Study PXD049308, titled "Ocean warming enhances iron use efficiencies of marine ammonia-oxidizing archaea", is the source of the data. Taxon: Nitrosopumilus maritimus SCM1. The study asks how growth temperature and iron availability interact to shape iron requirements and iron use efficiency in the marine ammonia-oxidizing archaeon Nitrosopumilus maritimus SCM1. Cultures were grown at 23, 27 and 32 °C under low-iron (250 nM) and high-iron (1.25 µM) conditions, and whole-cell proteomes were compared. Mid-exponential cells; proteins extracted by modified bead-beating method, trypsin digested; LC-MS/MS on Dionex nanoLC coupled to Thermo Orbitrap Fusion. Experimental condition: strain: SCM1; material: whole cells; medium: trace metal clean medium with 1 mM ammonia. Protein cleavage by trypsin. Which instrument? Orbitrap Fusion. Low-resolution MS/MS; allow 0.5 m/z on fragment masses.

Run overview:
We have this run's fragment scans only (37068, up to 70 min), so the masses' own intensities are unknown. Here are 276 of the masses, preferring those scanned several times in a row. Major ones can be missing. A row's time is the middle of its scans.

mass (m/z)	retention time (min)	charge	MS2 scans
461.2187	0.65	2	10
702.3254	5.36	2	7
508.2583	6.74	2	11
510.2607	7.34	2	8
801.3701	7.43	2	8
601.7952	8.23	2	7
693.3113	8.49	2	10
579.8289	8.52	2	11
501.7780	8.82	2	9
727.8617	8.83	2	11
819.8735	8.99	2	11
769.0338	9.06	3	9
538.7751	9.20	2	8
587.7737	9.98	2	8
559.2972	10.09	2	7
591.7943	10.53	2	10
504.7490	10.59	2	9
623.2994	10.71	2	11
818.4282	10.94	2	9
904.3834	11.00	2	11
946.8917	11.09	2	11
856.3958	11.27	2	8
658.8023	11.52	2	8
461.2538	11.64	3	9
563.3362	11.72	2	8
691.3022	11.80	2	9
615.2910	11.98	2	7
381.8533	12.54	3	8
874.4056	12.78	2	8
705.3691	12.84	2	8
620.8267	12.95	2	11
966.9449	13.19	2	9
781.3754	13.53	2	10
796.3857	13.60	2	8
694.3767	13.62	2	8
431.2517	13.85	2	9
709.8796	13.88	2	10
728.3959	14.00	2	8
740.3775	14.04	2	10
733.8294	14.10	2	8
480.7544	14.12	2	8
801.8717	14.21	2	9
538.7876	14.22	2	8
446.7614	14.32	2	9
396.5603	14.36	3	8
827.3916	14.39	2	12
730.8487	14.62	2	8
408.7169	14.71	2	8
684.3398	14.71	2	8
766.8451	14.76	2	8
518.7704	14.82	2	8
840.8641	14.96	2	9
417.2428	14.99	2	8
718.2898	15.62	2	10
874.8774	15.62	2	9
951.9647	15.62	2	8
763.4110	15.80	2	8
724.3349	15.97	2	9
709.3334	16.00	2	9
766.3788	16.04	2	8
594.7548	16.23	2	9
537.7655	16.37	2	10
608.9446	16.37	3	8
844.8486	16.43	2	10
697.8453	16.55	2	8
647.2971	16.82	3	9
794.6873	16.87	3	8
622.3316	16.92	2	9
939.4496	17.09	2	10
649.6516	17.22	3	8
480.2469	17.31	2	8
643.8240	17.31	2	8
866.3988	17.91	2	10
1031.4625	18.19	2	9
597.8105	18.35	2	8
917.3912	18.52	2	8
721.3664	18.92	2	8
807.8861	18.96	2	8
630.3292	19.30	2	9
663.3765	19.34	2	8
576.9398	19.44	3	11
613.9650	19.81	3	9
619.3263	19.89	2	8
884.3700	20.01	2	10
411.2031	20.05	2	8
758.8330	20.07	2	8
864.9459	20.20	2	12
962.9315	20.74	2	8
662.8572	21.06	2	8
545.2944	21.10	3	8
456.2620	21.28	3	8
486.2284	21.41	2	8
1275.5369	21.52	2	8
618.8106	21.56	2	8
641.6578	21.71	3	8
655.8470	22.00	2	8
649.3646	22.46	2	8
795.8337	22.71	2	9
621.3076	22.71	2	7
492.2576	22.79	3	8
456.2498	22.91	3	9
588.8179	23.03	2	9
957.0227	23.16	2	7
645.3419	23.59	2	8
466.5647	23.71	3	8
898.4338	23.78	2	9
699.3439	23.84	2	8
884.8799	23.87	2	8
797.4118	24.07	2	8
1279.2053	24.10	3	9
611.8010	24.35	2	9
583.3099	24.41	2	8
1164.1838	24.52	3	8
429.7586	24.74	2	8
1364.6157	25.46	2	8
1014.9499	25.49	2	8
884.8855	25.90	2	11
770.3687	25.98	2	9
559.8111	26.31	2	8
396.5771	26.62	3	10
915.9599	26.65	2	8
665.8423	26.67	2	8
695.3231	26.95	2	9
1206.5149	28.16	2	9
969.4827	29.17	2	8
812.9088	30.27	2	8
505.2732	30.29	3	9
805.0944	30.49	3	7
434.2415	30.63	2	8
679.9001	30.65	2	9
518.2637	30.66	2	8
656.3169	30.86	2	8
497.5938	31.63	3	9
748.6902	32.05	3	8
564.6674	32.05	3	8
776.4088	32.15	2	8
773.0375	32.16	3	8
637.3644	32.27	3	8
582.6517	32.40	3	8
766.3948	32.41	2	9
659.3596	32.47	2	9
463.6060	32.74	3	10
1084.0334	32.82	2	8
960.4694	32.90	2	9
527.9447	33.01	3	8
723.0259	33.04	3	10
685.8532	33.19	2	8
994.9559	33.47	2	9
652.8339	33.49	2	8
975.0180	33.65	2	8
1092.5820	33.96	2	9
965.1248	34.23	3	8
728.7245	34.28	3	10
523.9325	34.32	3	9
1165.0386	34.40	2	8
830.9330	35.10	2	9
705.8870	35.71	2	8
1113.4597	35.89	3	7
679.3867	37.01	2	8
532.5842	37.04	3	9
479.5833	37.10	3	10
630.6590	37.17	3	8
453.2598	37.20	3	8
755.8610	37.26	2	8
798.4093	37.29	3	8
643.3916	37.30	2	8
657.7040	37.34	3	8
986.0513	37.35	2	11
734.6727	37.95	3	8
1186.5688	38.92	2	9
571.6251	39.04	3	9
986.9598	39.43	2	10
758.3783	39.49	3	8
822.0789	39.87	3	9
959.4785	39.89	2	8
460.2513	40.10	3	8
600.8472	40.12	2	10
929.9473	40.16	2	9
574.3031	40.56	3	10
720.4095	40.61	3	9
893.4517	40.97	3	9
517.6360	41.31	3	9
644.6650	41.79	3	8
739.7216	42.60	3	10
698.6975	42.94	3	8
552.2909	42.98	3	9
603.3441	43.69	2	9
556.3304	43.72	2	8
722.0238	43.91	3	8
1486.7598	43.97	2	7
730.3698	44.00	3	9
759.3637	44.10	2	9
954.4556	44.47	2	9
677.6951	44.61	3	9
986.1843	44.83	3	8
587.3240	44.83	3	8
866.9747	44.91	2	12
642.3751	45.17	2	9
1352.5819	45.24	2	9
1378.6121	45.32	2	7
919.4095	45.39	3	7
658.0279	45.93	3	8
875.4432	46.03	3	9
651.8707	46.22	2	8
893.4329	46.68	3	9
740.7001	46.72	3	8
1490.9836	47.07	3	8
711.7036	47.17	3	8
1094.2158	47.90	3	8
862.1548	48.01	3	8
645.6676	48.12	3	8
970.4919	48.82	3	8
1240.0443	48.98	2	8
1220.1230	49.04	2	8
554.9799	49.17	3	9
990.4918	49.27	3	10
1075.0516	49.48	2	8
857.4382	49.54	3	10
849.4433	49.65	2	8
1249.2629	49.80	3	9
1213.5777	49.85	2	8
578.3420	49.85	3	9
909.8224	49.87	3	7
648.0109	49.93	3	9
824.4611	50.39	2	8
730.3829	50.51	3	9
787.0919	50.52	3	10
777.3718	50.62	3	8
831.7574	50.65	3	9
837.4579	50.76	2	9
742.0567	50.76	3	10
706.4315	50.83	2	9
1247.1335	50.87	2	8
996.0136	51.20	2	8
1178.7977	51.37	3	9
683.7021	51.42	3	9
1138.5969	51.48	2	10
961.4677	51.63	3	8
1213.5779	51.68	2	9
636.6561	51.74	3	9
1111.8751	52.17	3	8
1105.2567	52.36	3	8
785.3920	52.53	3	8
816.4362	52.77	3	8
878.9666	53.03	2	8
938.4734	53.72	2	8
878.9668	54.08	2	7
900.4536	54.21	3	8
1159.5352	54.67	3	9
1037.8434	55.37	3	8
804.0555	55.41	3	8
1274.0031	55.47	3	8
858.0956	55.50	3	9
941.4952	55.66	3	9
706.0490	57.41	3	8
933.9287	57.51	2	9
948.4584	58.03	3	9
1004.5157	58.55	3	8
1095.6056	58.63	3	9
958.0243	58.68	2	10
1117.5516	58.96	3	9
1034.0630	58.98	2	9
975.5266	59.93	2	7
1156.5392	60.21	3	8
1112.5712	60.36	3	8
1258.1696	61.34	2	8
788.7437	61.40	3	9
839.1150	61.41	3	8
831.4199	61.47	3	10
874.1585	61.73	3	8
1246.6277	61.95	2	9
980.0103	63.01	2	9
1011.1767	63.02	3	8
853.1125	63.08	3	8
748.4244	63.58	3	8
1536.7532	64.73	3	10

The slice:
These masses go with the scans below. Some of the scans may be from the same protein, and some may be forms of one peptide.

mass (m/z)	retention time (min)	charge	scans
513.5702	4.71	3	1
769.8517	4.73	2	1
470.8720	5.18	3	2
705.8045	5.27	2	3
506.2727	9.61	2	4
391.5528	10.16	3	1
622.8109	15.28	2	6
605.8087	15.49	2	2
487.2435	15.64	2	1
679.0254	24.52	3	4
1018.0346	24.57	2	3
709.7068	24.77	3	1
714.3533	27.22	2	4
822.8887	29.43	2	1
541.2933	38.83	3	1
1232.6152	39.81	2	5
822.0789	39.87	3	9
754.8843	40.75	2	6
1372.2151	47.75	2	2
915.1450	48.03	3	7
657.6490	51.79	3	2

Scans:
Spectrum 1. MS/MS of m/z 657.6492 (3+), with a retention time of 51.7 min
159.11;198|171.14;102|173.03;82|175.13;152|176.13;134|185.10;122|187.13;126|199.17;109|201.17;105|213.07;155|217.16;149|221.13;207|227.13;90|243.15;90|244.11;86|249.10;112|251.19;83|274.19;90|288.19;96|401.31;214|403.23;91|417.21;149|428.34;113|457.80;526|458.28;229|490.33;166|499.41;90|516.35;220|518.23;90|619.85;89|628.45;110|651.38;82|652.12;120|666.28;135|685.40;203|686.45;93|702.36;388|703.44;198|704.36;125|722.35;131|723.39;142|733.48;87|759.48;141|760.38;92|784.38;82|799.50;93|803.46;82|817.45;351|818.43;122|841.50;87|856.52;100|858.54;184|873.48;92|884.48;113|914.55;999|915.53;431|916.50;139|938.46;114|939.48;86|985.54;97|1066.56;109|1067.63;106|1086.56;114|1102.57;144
Interpretation: FTGPFDGFSTPDWDLIR (99%)
Source protein: Fructose-1,6-bisphosphate aldolase/phosphatase (fbp, A9A3J9)
Assigned peaks: imm(W) = 159.11, y1 = 175.13, y3++ = 201.17, a2 = 221.13, b2 = 249.10, y2 = 288.19, y3 = 401.31, b4 = 403.23, y7++ = 457.80, y4 = 516.35, y5-NH3 = 685.40, y5-NH3 iso1 = 686.45, y5 = 702.36, y5 iso1 = 703.44, b7 = 722.35, y6 = 817.45, y6 iso1 = 818.43, y7 = 914.55, y7 iso1 = 915.53, b9-H2O = 938.46, b9-H2O iso1 = 939.48, y9 = 1102.57

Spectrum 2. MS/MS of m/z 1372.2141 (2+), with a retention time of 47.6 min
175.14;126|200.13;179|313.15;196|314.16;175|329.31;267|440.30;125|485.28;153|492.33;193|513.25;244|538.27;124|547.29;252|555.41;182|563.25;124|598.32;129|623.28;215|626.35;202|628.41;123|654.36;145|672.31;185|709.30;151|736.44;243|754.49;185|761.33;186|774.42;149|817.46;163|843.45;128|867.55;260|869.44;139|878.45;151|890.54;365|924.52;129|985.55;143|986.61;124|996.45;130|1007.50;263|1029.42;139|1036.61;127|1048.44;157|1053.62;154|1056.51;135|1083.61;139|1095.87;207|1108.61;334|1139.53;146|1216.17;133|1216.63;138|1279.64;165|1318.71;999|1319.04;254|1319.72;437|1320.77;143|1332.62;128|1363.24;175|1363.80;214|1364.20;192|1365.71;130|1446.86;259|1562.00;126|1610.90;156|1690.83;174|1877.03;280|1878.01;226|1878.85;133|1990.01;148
Interpretation: AQIAELQLWEDKPTIEAALMYPGR (99%)
Source protein: Fructose-1,6-bisphosphate aldolase/phosphatase (fbp, A9A3J9)
Assigned peaks: y1 = 175.14, b2 = 200.13, b3 = 313.15, y3 = 329.31, a5 = 485.28, y4 = 492.33, b5 = 513.25, a6 = 598.32, y5 = 623.28, b6 = 626.35, y6 or b7-H2O = 736.44, b7 = 754.49, b8 = 867.55, y8 = 878.45, y9 = 1007.50, b9-NH3 = 1036.61, b9 = 1053.62, y21++ = 1216.17, b11-H2O = 1279.64, y12 = 1318.71, prec-H2O++ = 1363.24, y13 = 1446.86, y14 = 1562.00, y15 = 1690.83, y16 = 1877.03, y16 iso1 = 1878.01, y17 = 1990.01

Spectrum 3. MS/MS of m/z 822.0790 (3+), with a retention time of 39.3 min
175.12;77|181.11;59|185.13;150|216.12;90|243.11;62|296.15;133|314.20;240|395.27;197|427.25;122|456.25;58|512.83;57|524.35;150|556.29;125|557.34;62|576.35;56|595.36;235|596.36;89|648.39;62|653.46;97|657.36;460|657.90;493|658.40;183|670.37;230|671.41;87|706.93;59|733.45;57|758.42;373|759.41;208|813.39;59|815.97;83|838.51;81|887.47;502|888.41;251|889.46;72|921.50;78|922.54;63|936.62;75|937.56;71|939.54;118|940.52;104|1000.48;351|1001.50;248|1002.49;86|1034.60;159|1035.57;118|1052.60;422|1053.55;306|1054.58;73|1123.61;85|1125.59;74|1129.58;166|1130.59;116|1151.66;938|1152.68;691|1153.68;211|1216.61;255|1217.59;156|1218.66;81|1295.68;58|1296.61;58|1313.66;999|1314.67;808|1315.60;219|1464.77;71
Interpretation: SQGFIHPATLVPSELEYAEGYR (99%)
Source protein: Fructose-1,6-bisphosphate aldolase/phosphatase (fbp, A9A3J9)
Assigned peaks: y1 = 175.12, b2 = 216.12, y3 = 395.27, y4 = 524.35, b11++ = 576.35, y5 = 595.36, y5 iso1 = 596.36, y11-H2O++ = 648.39, b6-NH3 = 653.46, y11++ = 657.36, b6 = 670.37, b6 iso1 = 671.41, y12++ = 706.93, y6 = 758.42, y6 iso1 = 759.41, b8 = 838.51, y7 = 887.47, y7 iso1 = 888.41, b9-H2O = 921.50, b9 = 939.54, y8 = 1000.48, y8 iso1 = 1001.50, b10-H2O = 1034.60, b10 = 1052.60, b10 iso1 = 1053.55, y9 = 1129.58, y9 iso1 = 1130.59, b11 = 1151.66, b11 iso1 = 1152.68, y10 = 1216.61, y10 iso1 = 1217.59, y11-H2O = 1295.68, y11 = 1313.66, y11 iso1 = 1314.67, b14 = 1464.77

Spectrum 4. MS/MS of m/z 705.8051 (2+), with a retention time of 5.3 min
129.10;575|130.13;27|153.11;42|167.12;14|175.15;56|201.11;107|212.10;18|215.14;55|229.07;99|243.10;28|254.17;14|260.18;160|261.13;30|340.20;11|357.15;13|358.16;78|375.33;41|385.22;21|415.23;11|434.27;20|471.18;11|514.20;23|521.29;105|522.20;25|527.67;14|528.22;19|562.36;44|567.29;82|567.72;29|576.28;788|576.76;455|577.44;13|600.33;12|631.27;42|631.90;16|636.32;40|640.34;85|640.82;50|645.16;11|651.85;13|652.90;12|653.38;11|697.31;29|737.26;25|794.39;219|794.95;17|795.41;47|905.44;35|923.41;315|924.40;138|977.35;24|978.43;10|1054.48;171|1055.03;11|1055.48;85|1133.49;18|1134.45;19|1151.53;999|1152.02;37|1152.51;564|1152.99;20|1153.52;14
Interpretation: MKPMEGTDSSGDR (99%)
Source protein: Fructose-1,6-bisphosphate aldolase/phosphatase (fbp, A9A3J9)
Assigned peaks: y1 = 175.15, b2-NH3 = 243.10, b2 = 260.18, y4 = 434.27, y5 = 521.29, y5 iso1 = 522.20, y11-H2O++ = 567.29, y11++ = 576.28, b5-NH3 = 600.33, y6 = 636.32, y12++ = 640.34, y7 = 737.26, y8 = 794.39, y9-H2O = 905.44, y9 = 923.41, y9 iso1 = 924.40, b9 = 977.35, b9 iso1 = 978.43, y10 = 1054.48, y11 = 1151.53

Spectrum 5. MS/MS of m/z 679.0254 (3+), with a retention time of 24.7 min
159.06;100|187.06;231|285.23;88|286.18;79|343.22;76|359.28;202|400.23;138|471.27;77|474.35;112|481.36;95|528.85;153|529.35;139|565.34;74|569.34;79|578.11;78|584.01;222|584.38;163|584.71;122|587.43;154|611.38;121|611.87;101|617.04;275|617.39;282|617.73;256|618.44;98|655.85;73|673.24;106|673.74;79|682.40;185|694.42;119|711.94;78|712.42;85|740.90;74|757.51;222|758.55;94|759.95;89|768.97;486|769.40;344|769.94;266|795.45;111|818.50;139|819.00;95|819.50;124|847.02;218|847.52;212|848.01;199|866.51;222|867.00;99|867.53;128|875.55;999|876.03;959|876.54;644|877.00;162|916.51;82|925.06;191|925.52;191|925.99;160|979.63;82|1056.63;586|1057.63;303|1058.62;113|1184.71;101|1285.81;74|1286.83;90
Interpretation: ADVGGVGGHTKPSDGLLDAIR (99%)
Source protein: Fructose-1,6-bisphosphate aldolase/phosphatase (fbp, A9A3J9)
Assigned peaks: a2 = 159.06, b2 = 187.06, b4 = 343.22, y3 = 359.28, b5 = 400.23, y4 = 474.35, b6-H2O or b11-H2O++ = 481.36, y10++ = 528.85, y17+++ = 565.34, y5-H2O = 569.34, y5 = 587.43, y19+++ = 617.39, prec-H2O+++ = 673.24, y6-H2O = 682.40, y13++ = 711.94, y14++ = 740.90, y7 = 757.51, y7 iso1 = 758.55, y15++ = 768.97, y16++ = 818.50, y17++ = 847.02, y18++ = 875.55, y19++ = 925.06, b11 = 979.63, y10 = 1056.63, y10 iso1 = 1057.63, y11 = 1184.71, y12 = 1285.81

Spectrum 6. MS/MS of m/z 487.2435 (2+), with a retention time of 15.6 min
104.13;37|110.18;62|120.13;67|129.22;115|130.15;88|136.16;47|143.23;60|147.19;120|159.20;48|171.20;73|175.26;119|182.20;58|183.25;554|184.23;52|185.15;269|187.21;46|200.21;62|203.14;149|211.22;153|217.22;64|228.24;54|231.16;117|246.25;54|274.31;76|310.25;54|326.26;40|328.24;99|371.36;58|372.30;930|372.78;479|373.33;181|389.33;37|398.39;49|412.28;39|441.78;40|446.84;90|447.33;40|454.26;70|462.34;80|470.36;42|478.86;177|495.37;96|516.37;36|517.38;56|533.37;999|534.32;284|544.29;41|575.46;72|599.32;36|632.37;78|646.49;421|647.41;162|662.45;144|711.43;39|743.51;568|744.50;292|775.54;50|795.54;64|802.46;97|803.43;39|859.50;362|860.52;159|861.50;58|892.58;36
Interpretation: DDPIC(cam)VVR (99%)
Source protein: Fructose-1,6-bisphosphate aldolase/phosphatase (fbp, A9A3J9)
Assigned peaks: y1 = 175.26, a2 = 203.14, b2 = 231.16, y2 = 274.31, b3-H2O = 310.25, b3 = 328.24, y6++ = 372.30, y3 = 373.33, y4-NH3 = 516.37, y4 = 533.37, y4 iso1 = 534.32, y5 = 646.49, y5 iso1 = 647.41, y6 = 743.51, y6 iso1 = 744.50

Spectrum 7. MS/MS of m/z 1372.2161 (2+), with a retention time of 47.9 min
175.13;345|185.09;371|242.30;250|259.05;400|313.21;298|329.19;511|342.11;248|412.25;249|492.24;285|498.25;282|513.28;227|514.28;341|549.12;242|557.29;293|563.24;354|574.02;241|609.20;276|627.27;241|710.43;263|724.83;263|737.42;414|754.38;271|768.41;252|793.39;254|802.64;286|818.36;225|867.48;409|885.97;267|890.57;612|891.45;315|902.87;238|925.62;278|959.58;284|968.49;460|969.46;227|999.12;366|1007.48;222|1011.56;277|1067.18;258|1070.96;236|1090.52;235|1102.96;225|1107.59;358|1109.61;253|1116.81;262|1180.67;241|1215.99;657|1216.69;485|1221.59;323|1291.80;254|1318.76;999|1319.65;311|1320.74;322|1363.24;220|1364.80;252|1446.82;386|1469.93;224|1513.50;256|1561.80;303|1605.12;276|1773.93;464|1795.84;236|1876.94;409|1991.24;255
Same precursor as scan 2 and at about the same time. The peaks in common include scan 2's y3, y4, y9, y12, y13, y14, y16 and y21++.
Interpretation: AQIAELQLWEDKPTIEAALMYPGR (98%)
Source protein: Fructose-1,6-bisphosphate aldolase/phosphatase (fbp, A9A3J9)
Assigned peaks: y1 = 175.13, b3 = 313.21, y3 = 329.19, y4 = 492.24, b5 = 513.28, b6-NH3 = 609.20, b7-NH3 = 737.42, b7 = 754.38, b8 = 867.48, y9 = 1007.48, y20++ = 1180.67, y21++ = 1215.99, y11 = 1221.59, y12 = 1318.76, y12 iso1 = 1319.65, prec-H2O++ = 1363.24, y13 = 1446.82, y14 = 1561.80, y16 = 1876.94

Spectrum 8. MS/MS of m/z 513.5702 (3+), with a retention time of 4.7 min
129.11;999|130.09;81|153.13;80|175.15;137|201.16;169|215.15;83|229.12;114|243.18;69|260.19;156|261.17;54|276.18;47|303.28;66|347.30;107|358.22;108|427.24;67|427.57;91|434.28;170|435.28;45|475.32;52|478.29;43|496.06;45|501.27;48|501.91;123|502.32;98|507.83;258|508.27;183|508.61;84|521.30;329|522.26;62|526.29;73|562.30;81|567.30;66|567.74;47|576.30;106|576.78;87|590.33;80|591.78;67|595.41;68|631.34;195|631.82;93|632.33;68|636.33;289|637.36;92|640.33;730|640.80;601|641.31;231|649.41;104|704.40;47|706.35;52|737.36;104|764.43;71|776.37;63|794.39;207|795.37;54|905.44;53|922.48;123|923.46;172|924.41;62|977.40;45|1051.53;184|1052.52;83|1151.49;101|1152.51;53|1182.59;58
Compared with scan 4, this peptide measures about 128.09 Da heavier. Shared peaks include scan 4's b2 and b9. Shifted by that mass: scan 4's y1 to 303.28 (y2 here), y4 to 562.30 (y5 here), y5 to 649.41 (y6 here), y6 to 764.43 (y7 here), y8 to 922.48 (y9 here).
Interpretation: MKPMEGTDSSGDRK (99%)
Source protein: Fructose-1,6-bisphosphate aldolase/phosphatase (fbp, A9A3J9)
Assigned peaks: y1-H2O = 129.11, b2-NH3 = 243.18, b2 = 260.19, y2 = 303.28, y12+++ = 427.57, y4 = 475.32, prec-H2O+++ = 507.83, y10++ = 526.29, y5 = 562.30, y11++ = 591.78, y6-H2O or y12-H2O++ = 631.34, y12++ = 640.33, y6 = 649.41, y13++ = 704.40, y7 = 764.43, y9-NH3 = 905.44, y9 = 922.48, b9 = 977.40, y10 = 1051.53, y10 iso1 = 1052.52, y11 = 1182.59

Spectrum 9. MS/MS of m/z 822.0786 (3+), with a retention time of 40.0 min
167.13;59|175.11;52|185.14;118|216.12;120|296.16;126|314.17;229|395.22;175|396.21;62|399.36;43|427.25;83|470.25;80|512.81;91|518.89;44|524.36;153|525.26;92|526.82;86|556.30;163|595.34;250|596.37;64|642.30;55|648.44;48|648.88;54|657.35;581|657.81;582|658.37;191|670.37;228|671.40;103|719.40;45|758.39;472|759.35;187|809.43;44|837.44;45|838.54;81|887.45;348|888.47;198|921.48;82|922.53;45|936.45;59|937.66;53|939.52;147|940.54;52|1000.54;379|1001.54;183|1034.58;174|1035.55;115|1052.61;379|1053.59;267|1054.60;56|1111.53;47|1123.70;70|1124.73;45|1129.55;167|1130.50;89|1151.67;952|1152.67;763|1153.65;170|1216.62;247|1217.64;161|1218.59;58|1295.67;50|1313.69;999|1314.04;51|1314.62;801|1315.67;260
Same precursor as scan 3. Recurring here: that scan's y5, y6, y7, y8, y9, y10, y11 and y11++.
Interpretation: SQGFIHPATLVPSELEYAEGYR (99%)
Source protein: Fructose-1,6-bisphosphate aldolase/phosphatase (fbp, A9A3J9)
Assigned peaks: y1 = 175.11, b2 = 216.12, y3 = 395.22, y3 iso1 = 396.21, b9++ = 470.25, y4 = 524.36, b10++ = 526.82, y5 = 595.34, y5 iso1 = 596.37, y11-H2O++ = 648.44, y11++ = 657.35, b6 = 670.37, b6 iso1 = 671.40, y6 = 758.39, y6 iso1 = 759.35, b8 = 838.54, y7 = 887.45, y7 iso1 = 888.47, b9-H2O = 921.48, b9 = 939.52, b9 iso1 = 940.54, y8 = 1000.54, y8 iso1 = 1001.54, b10-H2O = 1034.58, b10 = 1052.61, b10 iso1 = 1053.59, y9-H2O = 1111.53, y9 = 1129.55, y9 iso1 = 1130.50, b11 = 1151.67, b11 iso1 = 1152.67, y10 = 1216.62, y10 iso1 = 1217.64, y11-H2O = 1295.67, y11 = 1313.69

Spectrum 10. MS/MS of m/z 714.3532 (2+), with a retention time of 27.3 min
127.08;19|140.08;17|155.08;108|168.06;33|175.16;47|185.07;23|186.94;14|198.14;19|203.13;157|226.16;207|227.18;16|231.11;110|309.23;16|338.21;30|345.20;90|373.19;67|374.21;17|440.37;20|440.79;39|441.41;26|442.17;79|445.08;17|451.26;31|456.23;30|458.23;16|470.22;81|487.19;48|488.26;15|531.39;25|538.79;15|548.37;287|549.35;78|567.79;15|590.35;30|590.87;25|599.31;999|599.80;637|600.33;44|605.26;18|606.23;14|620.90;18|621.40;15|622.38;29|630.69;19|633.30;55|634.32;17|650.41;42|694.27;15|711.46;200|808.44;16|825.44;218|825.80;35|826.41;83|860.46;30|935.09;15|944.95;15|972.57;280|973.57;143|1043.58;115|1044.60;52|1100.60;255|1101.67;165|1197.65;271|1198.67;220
Interpretation: TEPGAFNYPIYR (99%)
Source protein: Fructose-1,6-bisphosphate aldolase/phosphatase (fbp, A9A3J9)
Assigned peaks: y1 = 175.16, a2 = 203.13, b2 = 231.11, y2 = 338.21, y3 = 451.26, b5 = 456.23, y4-NH3 = 531.39, y4 = 548.37, y4 iso1 = 549.35, y10++ = 599.31, y5 = 711.46, y6 = 825.44, y7 = 972.57, y7 iso1 = 973.57, y8 = 1043.58, y8 iso1 = 1044.60, y9 = 1100.60, y9 iso1 = 1101.67, y10 = 1197.65, y10 iso1 = 1198.67

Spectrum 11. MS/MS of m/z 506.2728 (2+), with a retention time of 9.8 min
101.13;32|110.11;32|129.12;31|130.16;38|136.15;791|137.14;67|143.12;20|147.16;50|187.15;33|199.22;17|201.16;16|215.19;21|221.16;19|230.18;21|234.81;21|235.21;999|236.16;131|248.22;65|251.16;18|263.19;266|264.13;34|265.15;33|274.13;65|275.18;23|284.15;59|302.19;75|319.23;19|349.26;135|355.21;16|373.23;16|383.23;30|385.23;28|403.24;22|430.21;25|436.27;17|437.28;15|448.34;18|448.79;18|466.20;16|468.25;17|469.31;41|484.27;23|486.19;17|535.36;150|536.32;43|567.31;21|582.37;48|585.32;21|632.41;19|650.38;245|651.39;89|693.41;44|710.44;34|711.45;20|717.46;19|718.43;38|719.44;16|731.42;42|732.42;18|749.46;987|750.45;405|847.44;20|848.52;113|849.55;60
Interpretation: YVVDSVTTK (99%)
Source protein: Fructose-1,6-bisphosphate aldolase/phosphatase (fbp, A9A3J9)
Assigned peaks: y1-H2O = 129.12, y1-NH3 = 130.16, y1 = 147.16, y2-H2O = 230.18, a2 = 235.21, y2 = 248.22, b2 = 263.19, y3 = 349.26, y5 = 535.36, y6 = 650.38, y6 iso1 = 651.39, y7-H2O = 731.42, y7 = 749.46, y7 iso1 = 750.45, b8-H2O = 847.44, y8 = 848.52, y8 iso1 = 849.55

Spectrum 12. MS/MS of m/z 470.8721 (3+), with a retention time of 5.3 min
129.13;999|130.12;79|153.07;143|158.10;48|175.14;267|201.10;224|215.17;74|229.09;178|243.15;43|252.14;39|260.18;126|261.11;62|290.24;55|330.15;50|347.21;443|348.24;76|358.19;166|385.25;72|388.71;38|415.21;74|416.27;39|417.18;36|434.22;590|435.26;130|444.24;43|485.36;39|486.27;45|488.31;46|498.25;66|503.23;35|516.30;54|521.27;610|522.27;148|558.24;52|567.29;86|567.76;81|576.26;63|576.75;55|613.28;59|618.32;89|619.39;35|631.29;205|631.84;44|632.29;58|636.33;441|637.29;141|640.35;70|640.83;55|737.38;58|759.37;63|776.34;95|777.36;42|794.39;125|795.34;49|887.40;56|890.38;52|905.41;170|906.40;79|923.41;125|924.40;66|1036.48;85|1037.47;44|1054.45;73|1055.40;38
The same neutral mass as scan 4, at another charge and at about the same time. Shared peaks include that scan's y5, y6, y7, y8, y9, y10, y11++ and y12++.
Interpretation: MKPMEGTDSSGDR (99%)
Source protein: Fructose-1,6-bisphosphate aldolase/phosphatase (fbp, A9A3J9)
Assigned peaks: y1-NH3 = 158.10, y1 = 175.14, b2-NH3 = 243.15, b2 = 260.18, y2 = 290.24, y3-NH3 = 330.15, y3 = 347.21, y4 = 434.22, y4 iso1 = 435.26, b4 = 488.31, y5-H2O = 503.23, y5 = 521.27, y5 iso1 = 522.27, y11-H2O++ = 567.29, y11++ = 576.26, y6-H2O = 618.32, y6-H2O iso1 = 619.39, y12-H2O++ = 631.29, y6 = 636.33, y6 iso1 = 637.29, y12++ = 640.35, y7 = 737.38, y8-H2O = 776.34, y8 = 794.39, y8 iso1 = 795.34, b8 = 890.38, y9-H2O = 905.41, y9 = 923.41, y9 iso1 = 924.40, y10-H2O or a10 = 1036.48, y10 = 1054.45, y10 iso1 = 1055.40

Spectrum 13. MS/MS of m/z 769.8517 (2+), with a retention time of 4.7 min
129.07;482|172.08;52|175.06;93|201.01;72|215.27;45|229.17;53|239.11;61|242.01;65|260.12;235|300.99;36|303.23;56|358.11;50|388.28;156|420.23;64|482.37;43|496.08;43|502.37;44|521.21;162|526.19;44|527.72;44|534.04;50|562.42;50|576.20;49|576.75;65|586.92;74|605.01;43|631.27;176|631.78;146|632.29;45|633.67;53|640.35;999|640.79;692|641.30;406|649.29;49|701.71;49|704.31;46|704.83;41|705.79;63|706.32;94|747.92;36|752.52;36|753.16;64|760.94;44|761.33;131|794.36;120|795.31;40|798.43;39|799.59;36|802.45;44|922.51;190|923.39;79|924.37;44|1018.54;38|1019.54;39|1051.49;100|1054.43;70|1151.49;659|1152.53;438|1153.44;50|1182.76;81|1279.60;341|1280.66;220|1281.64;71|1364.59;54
Same neutral mass as scan 8, in a different charge state and at about the same time. The peaks in common include scan 8's b2, y2, y5, y6, y9, y10 and y12++.
Interpretation: MKPMEGTDSSGDRK (99%)
Source protein: Fructose-1,6-bisphosphate aldolase/phosphatase (fbp, A9A3J9)
Assigned peaks: y1-H2O = 129.07, b2 = 260.12, y2 = 303.23, b7++ = 388.28, y5 = 562.42, y6-H2O or y12-H2O++ = 631.27, y12++ = 640.35, y6 = 649.29, prec-H2O++ = 760.94, y9 = 922.51, y9 iso1 = 923.39, y10 = 1051.49, y12 = 1279.60, y12 iso1 = 1280.66, a13 = 1364.59

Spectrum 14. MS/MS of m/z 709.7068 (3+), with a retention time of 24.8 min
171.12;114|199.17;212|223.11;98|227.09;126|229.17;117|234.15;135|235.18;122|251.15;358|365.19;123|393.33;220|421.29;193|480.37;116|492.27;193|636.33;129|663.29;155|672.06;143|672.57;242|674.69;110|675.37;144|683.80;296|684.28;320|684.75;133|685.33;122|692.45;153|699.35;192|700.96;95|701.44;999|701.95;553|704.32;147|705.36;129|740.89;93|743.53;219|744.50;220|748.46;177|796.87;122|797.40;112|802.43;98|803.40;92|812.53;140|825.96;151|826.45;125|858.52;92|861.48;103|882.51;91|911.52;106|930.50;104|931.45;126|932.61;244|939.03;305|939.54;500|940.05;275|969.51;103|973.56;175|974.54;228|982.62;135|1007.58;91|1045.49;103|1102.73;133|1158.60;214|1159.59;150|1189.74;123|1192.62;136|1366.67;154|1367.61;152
Interpretation: LHNIAGTYVGKDDPIC(cam)VVR (90%)
Source protein: Fructose-1,6-bisphosphate aldolase/phosphatase (fbp, A9A3J9)
Assigned peaks: a2 = 223.11, b2 = 251.15, b3 = 365.19, b13-H2O++ or b13-NH3++ = 684.28, y12-H2O++ = 701.95, y6 = 743.53, y7 = 858.52, y17++ = 939.03, b9 = 969.51, y8 = 973.56, y18++ = 1007.58, y10 = 1158.60, y10 iso1 = 1159.59, b13-H2O = 1366.67, b13-H2O iso1 = 1367.61

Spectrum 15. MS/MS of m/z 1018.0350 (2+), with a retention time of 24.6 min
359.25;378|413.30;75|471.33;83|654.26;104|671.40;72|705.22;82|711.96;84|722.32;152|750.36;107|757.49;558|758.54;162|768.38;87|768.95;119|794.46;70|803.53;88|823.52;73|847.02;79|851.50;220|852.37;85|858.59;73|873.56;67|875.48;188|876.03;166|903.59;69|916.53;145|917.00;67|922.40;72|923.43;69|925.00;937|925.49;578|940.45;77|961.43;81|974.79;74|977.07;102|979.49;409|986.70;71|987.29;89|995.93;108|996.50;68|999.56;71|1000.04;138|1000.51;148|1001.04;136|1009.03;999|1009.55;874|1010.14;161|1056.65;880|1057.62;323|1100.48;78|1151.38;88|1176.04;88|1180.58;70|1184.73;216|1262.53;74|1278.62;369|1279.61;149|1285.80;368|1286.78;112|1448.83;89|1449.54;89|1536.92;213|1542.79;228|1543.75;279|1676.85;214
Same neutral mass as scan 5, in a different charge state and at about the same time. Recurring here: that scan's y10, y11, y12, y13++, y15++, y17++, y18++ and y19++.
Interpretation: ADVGGVGGHTKPSDGLLDAIR (99%)
Source protein: Fructose-1,6-bisphosphate aldolase/phosphatase (fbp, A9A3J9)
Assigned peaks: y3 = 359.25, a6 = 471.33, y13++ = 711.96, a9 = 722.32, b9 = 750.36, y7 = 757.49, y7 iso1 = 758.54, y15++ = 768.95, a10 = 823.52, y17++ = 847.02, b10 = 851.50, b10 iso1 = 852.37, y18++ = 875.48, y19++ = 925.00, b11 = 979.49, prec-H2O++ = 1009.03, y10 = 1056.65, y10 iso1 = 1057.62, y11 = 1184.73, b14 = 1278.62, b14 iso1 = 1279.61, y12 = 1285.80, y12 iso1 = 1286.78, b16 = 1448.83, y15 = 1536.92, b17-H2O = 1543.75, b18 = 1676.85

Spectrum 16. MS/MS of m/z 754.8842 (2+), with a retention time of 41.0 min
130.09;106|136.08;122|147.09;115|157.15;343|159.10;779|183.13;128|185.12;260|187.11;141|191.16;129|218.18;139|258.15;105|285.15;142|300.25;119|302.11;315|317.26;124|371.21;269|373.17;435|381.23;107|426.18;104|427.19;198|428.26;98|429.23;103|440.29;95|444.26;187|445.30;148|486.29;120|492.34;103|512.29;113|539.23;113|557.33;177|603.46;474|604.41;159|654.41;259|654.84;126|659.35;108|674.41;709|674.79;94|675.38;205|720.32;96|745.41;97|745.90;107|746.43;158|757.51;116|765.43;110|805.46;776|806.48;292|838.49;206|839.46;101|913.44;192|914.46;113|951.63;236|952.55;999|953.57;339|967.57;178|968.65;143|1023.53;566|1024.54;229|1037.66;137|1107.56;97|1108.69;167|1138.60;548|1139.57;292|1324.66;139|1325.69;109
Interpretation: LAWDAFMAGTQVAK (99%)
Source protein: Fructose-1,6-bisphosphate aldolase/phosphatase (fbp, A9A3J9)
Assigned peaks: y1-NH3 = 130.09, y1 = 147.09, a2 = 157.15, imm(W) = 159.10, b2 = 185.12, y2 = 218.18, y3-NH3 = 300.25, y3 = 317.26, b3 = 371.21, y4 = 445.30, b4 = 486.29, y10++ = 512.29, b5-H2O = 539.23, b5 = 557.33, y6 = 603.46, y6 iso1 = 604.41, y7 = 674.41, prec-H2O++ = 745.90, y8 = 805.46, y8 iso1 = 806.48, y9 = 952.55, y9 iso1 = 953.57, y10 = 1023.53, y10 iso1 = 1024.54, y11 = 1138.60, y11 iso1 = 1139.57, y12 = 1324.66, y12 iso1 = 1325.69

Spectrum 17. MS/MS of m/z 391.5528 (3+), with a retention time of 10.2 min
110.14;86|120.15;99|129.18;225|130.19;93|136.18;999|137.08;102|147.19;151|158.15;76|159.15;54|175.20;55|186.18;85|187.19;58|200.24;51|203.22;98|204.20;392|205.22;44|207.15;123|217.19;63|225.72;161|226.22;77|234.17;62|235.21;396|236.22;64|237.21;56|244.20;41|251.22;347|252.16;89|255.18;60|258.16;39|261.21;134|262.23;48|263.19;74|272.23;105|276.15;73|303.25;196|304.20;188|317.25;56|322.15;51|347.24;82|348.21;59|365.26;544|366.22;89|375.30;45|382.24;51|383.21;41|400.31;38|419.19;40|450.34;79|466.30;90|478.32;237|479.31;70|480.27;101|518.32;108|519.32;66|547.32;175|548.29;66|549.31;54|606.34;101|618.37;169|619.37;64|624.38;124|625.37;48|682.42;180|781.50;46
Against scan 14, this peptide measures about 954.46 Da lighter. Recurring here: scan 14's b2 and b3. Moved by the same mass: that scan's y10 to 204.20 (y2 here).
Interpretation: LHNIAGTYVGK (99%)
Source protein: Fructose-1,6-bisphosphate aldolase/phosphatase (fbp, A9A3J9)
Assigned peaks: imm(H) = 110.14, y1-H2O = 129.18, imm(Y) = 136.18, y1 = 147.19, y2-H2O = 186.18, y2 = 204.20, b2 = 251.22, y3 = 303.25, b3-H2O = 347.24, b3 = 365.26, b3 iso1 = 366.22, a4 = 450.34, y4 = 466.30, b4 = 478.32, b4 iso1 = 479.31, b6 = 606.34, y6 = 624.38, y6 iso1 = 625.37

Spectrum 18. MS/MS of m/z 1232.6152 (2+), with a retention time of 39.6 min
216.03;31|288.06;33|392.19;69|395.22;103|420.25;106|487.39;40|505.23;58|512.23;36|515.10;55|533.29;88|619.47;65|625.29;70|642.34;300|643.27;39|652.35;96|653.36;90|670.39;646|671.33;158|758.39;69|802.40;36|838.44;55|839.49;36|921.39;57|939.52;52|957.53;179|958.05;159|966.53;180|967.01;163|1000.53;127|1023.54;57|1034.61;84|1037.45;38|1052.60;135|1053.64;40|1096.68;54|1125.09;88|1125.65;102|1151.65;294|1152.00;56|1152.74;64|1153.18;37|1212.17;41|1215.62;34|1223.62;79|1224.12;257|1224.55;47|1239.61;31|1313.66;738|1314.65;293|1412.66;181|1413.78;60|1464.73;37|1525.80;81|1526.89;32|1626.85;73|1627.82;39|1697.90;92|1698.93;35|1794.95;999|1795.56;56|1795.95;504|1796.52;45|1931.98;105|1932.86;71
Same neutral mass as scan 3, in a different charge state and at about the same time. Shared peaks include scan 3's b9, b10, b11, b14, y3, y6, y8 and y11.
Interpretation: SQGFIHPATLVPSELEYAEGYR (99%)
Source protein: Fructose-1,6-bisphosphate aldolase/phosphatase (fbp, A9A3J9)
Assigned peaks: b2 = 216.03, a4 = 392.19, y3 = 395.22, b4 = 420.25, a5 = 505.23, b5 = 533.29, a6 = 642.34, b6-H2O = 652.35, b6 = 670.39, b6 iso1 = 671.33, y6 = 758.39, b8 = 838.44, b8 iso1 = 839.49, b9-H2O = 921.39, b9 = 939.52, y17-H2O++ = 957.53, y17++ = 966.53, y8 = 1000.53, b10-H2O = 1034.61, b10 = 1052.60, b10 iso1 = 1053.64, y19++ = 1096.68, y20++ = 1125.09, b11 = 1151.65, prec-H2O++ = 1223.62, y11 = 1313.66, y11 iso1 = 1314.65, y12 = 1412.66, y12 iso1 = 1413.78, b14 = 1464.73, y13 = 1525.80, y13 iso1 = 1526.89, y14 = 1626.85, y14 iso1 = 1627.82, y15 = 1697.90, y15 iso1 = 1698.93, y16 = 1794.95, y17 = 1931.98, y17 iso1 = 1932.86

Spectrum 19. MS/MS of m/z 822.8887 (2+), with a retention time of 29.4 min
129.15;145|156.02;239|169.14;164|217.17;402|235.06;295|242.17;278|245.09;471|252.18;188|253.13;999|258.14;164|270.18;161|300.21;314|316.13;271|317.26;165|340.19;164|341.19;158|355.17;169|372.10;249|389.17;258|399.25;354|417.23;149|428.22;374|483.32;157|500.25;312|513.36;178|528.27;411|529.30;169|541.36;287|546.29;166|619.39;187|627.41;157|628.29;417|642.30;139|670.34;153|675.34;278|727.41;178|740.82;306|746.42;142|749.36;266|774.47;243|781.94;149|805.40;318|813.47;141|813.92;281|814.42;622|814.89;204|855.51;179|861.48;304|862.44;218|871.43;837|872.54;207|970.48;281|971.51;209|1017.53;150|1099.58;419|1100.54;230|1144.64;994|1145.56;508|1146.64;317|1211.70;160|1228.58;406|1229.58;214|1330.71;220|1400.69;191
Interpretation: FPATEEVGSVFNNPH (99%)
Source protein: Fructose-1,6-bisphosphate aldolase/phosphatase (fbp, A9A3J9)
Assigned peaks: y1 = 156.02, a2 = 217.17, y2-H2O = 235.06, b2 = 245.09, y2 = 253.13, b3 = 316.13, a4 = 389.17, b4-H2O = 399.25, b4 = 417.23, b5-H2O = 528.27, b5-H2O iso1 = 529.30, b5 = 546.29, y5 = 628.29, b6 = 675.34, y6 = 727.41, a7 = 746.42, y14++ = 749.36, b7 = 774.47, b8-H2O = 813.47, prec-H2O++ = 813.92, y7 = 814.42, y8 = 871.43, y8 iso1 = 872.54, y9 = 970.48, y9 iso1 = 971.51, b10 = 1017.53, y10 = 1099.58, y10 iso1 = 1100.54, y11 = 1228.58, y11 iso1 = 1229.58, y13 = 1400.69

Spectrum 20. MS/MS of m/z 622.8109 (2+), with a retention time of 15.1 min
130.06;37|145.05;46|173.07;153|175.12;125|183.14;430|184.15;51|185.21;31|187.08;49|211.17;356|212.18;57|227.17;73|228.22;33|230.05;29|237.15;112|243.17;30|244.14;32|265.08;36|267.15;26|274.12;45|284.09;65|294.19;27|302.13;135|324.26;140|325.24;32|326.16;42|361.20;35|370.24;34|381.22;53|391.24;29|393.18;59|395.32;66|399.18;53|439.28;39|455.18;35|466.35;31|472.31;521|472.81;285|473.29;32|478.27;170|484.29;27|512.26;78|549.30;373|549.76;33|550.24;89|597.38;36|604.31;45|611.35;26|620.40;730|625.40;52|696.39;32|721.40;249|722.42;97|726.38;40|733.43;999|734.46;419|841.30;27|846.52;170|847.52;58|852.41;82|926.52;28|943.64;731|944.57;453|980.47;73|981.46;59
Interpretation: DGEPILAASTDR (99%)
Source protein: Fructose-1,6-bisphosphate aldolase/phosphatase (fbp, A9A3J9)
Assigned peaks: a2 = 145.05, b2 = 173.07, y1 = 175.12, a3 = 274.12, b3-H2O = 284.09, b3 = 302.13, b4-H2O = 381.22, y3 = 391.24, b4 = 399.18, y9++ = 472.31, y4 = 478.27, a5 = 484.29, b5 = 512.26, y5 = 549.30, a6 = 597.38, y6 = 620.40, b6 = 625.40, b7 = 696.39, y7 = 733.43, y7 iso1 = 734.46, y8 = 846.52, y8 iso1 = 847.52, y9-NH3 = 926.52, y9 = 943.64, y9 iso1 = 944.57

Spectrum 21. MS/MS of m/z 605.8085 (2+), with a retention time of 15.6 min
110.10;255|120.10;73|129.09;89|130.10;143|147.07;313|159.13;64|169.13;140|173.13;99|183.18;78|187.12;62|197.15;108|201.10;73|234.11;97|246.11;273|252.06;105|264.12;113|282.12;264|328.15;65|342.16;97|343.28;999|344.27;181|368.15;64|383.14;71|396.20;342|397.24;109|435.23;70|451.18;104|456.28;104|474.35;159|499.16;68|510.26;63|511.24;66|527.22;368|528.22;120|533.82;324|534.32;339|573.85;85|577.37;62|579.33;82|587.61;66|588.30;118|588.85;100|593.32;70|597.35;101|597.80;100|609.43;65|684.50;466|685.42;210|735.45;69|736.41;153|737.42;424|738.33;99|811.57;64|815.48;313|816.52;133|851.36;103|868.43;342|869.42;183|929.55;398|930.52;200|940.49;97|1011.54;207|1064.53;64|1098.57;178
Interpretation: GSHNMPLMPVK (99%)
Source protein: Fructose-1,6-bisphosphate aldolase/phosphatase (fbp, A9A3J9)
Assigned peaks: imm(H) = 110.10, y1-H2O = 129.09, y1-NH3 = 130.10, y1 = 147.07, y2 = 246.11, b3-H2O = 264.12, b3 = 282.12, y3 = 343.28, a4 = 368.15, b4 = 396.20, b4 iso1 = 397.24, y4-H2O = 456.28, y4 = 474.35, a5 = 499.16, b5-NH3 = 510.26, b5 = 527.22, b5 iso1 = 528.22, y9++ = 533.82, y10++ = 577.37, y6 = 684.50, y6 iso1 = 685.42, b7 = 737.42, b7 iso1 = 738.33, y7 = 815.48, y7 iso1 = 816.52, b8-NH3 = 851.36, b8 = 868.43, b8 iso1 = 869.42, y8 = 929.55, y8 iso1 = 930.52, b10 = 1064.53

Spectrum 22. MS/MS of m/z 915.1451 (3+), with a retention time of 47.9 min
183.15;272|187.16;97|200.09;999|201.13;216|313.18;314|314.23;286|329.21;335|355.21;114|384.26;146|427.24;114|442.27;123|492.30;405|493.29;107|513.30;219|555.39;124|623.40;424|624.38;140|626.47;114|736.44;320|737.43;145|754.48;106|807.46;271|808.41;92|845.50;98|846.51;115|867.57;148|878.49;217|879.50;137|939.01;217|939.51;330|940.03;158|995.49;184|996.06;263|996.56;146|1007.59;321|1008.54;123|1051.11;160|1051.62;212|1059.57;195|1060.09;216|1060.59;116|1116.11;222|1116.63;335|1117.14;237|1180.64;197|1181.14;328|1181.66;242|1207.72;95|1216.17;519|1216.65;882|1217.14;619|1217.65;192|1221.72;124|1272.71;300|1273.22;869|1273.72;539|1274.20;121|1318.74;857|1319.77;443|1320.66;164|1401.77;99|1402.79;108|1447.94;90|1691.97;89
The same neutral mass as scan 2, at another charge and at about the same time. Recurring here: scan 2's b8, y3, y4, y5, y8, y9, y12 and y21++.
Interpretation: AQIAELQLWEDKPTIEAALMYPGR (99%)
Source protein: Fructose-1,6-bisphosphate aldolase/phosphatase (fbp, A9A3J9)
Assigned peaks: b2-NH3 = 183.15, b2 = 200.09, b3 = 313.18, y3 = 329.21, b4 = 384.26, y4 = 492.30, y4 iso1 = 493.29, b5 = 513.30, y5 = 623.40, y5 iso1 = 624.38, b6 = 626.47, y6 = 736.44, b7 = 754.48, y7 = 807.46, y7 iso1 = 808.41, b8 = 867.57, y8 = 878.49, y8 iso1 = 879.50, y16++ = 939.01, y17++ or b18-H2O++ = 995.49, y9 = 1007.59, y9 iso1 = 1008.54, y18++ = 1059.57, y19++ = 1116.11, y20++ = 1180.64, y21++ = 1216.17, y11 = 1221.72, y22++ = 1272.71, y12 = 1318.74, y12 iso1 = 1319.77

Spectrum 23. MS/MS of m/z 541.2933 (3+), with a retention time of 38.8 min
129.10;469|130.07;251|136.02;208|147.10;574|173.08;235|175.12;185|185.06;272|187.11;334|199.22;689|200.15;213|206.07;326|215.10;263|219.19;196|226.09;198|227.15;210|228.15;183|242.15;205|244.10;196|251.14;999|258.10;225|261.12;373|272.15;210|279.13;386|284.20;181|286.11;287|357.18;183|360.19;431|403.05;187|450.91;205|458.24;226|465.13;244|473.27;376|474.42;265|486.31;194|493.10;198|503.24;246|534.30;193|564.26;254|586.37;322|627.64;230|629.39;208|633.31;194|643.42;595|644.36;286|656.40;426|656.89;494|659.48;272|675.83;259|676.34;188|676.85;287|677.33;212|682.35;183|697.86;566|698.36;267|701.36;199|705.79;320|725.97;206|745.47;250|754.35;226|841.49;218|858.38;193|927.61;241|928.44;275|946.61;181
Interpretation: MFVDALSNTGLIVNK (99%)
Source protein: Fructose-1,6-bisphosphate aldolase/phosphatase (fbp, A9A3J9)
Assigned peaks: y1-H2O = 129.10, y1 = 147.10, y2-NH3 = 244.10, a2 = 251.14, y2 = 261.12, b2 = 279.13, y3 = 360.19, y4 = 473.27, b4 = 493.10, b5 = 564.26, y5 = 586.37, y6 = 643.42, y6 iso1 = 644.36, b6 = 677.33, y8-NH3 = 841.49, y9-NH3 = 928.44

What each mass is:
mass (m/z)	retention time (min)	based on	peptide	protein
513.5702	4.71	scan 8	MKPMEGTDSSGDRK	fbp
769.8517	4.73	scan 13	MKPMEGTDSSGDRK	fbp
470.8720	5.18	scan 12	MKPMEGTDSSGDR	fbp
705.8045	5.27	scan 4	MKPMEGTDSSGDR	fbp
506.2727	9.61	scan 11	YVVDSVTTK	fbp
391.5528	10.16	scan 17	LHNIAGTYVGK	fbp
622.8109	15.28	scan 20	DGEPILAASTDR	fbp
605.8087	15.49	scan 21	GSHNMPLMPVK	fbp
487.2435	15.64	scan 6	DDPIC(cam)VVR	fbp
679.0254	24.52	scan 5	ADVGGVGGHTKPSDGLLDAIR	fbp
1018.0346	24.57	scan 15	ADVGGVGGHTKPSDGLLDAIR	fbp
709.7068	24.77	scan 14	LHNIAGTYVGKDDPIC(cam)VVR	fbp
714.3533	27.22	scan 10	TEPGAFNYPIYR	fbp
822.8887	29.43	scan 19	FPATEEVGSVFNNPH	fbp
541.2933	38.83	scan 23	MFVDALSNTGLIVNK	fbp
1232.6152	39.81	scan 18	SQGFIHPATLVPSELEYAEGYR	fbp
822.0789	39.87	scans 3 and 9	SQGFIHPATLVPSELEYAEGYR	fbp
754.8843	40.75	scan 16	LAWDAFMAGTQVAK	fbp
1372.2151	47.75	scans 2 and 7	AQIAELQLWEDKPTIEAALMYPGR	fbp
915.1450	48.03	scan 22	AQIAELQLWEDKPTIEAALMYPGR	fbp
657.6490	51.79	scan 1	FTGPFDGFSTPDWDLIR	fbp

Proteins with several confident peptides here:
- Scans 1, 2, 3, 4, 5, 6, 7, 8, 9, 10, 11, 12, 13, 14, 15, 16, 17, 18, 19, 20, 21, 22 and 23: 16 peptides of Fructose-1,6-bisphosphate aldolase/phosphatase (fbp, A9A3J9). These scans cover residues 13-33, 73-86, 134-160, 176-239, 244-258, 266-276, 302-318, 330-351 and 361-374 of its 381 residues.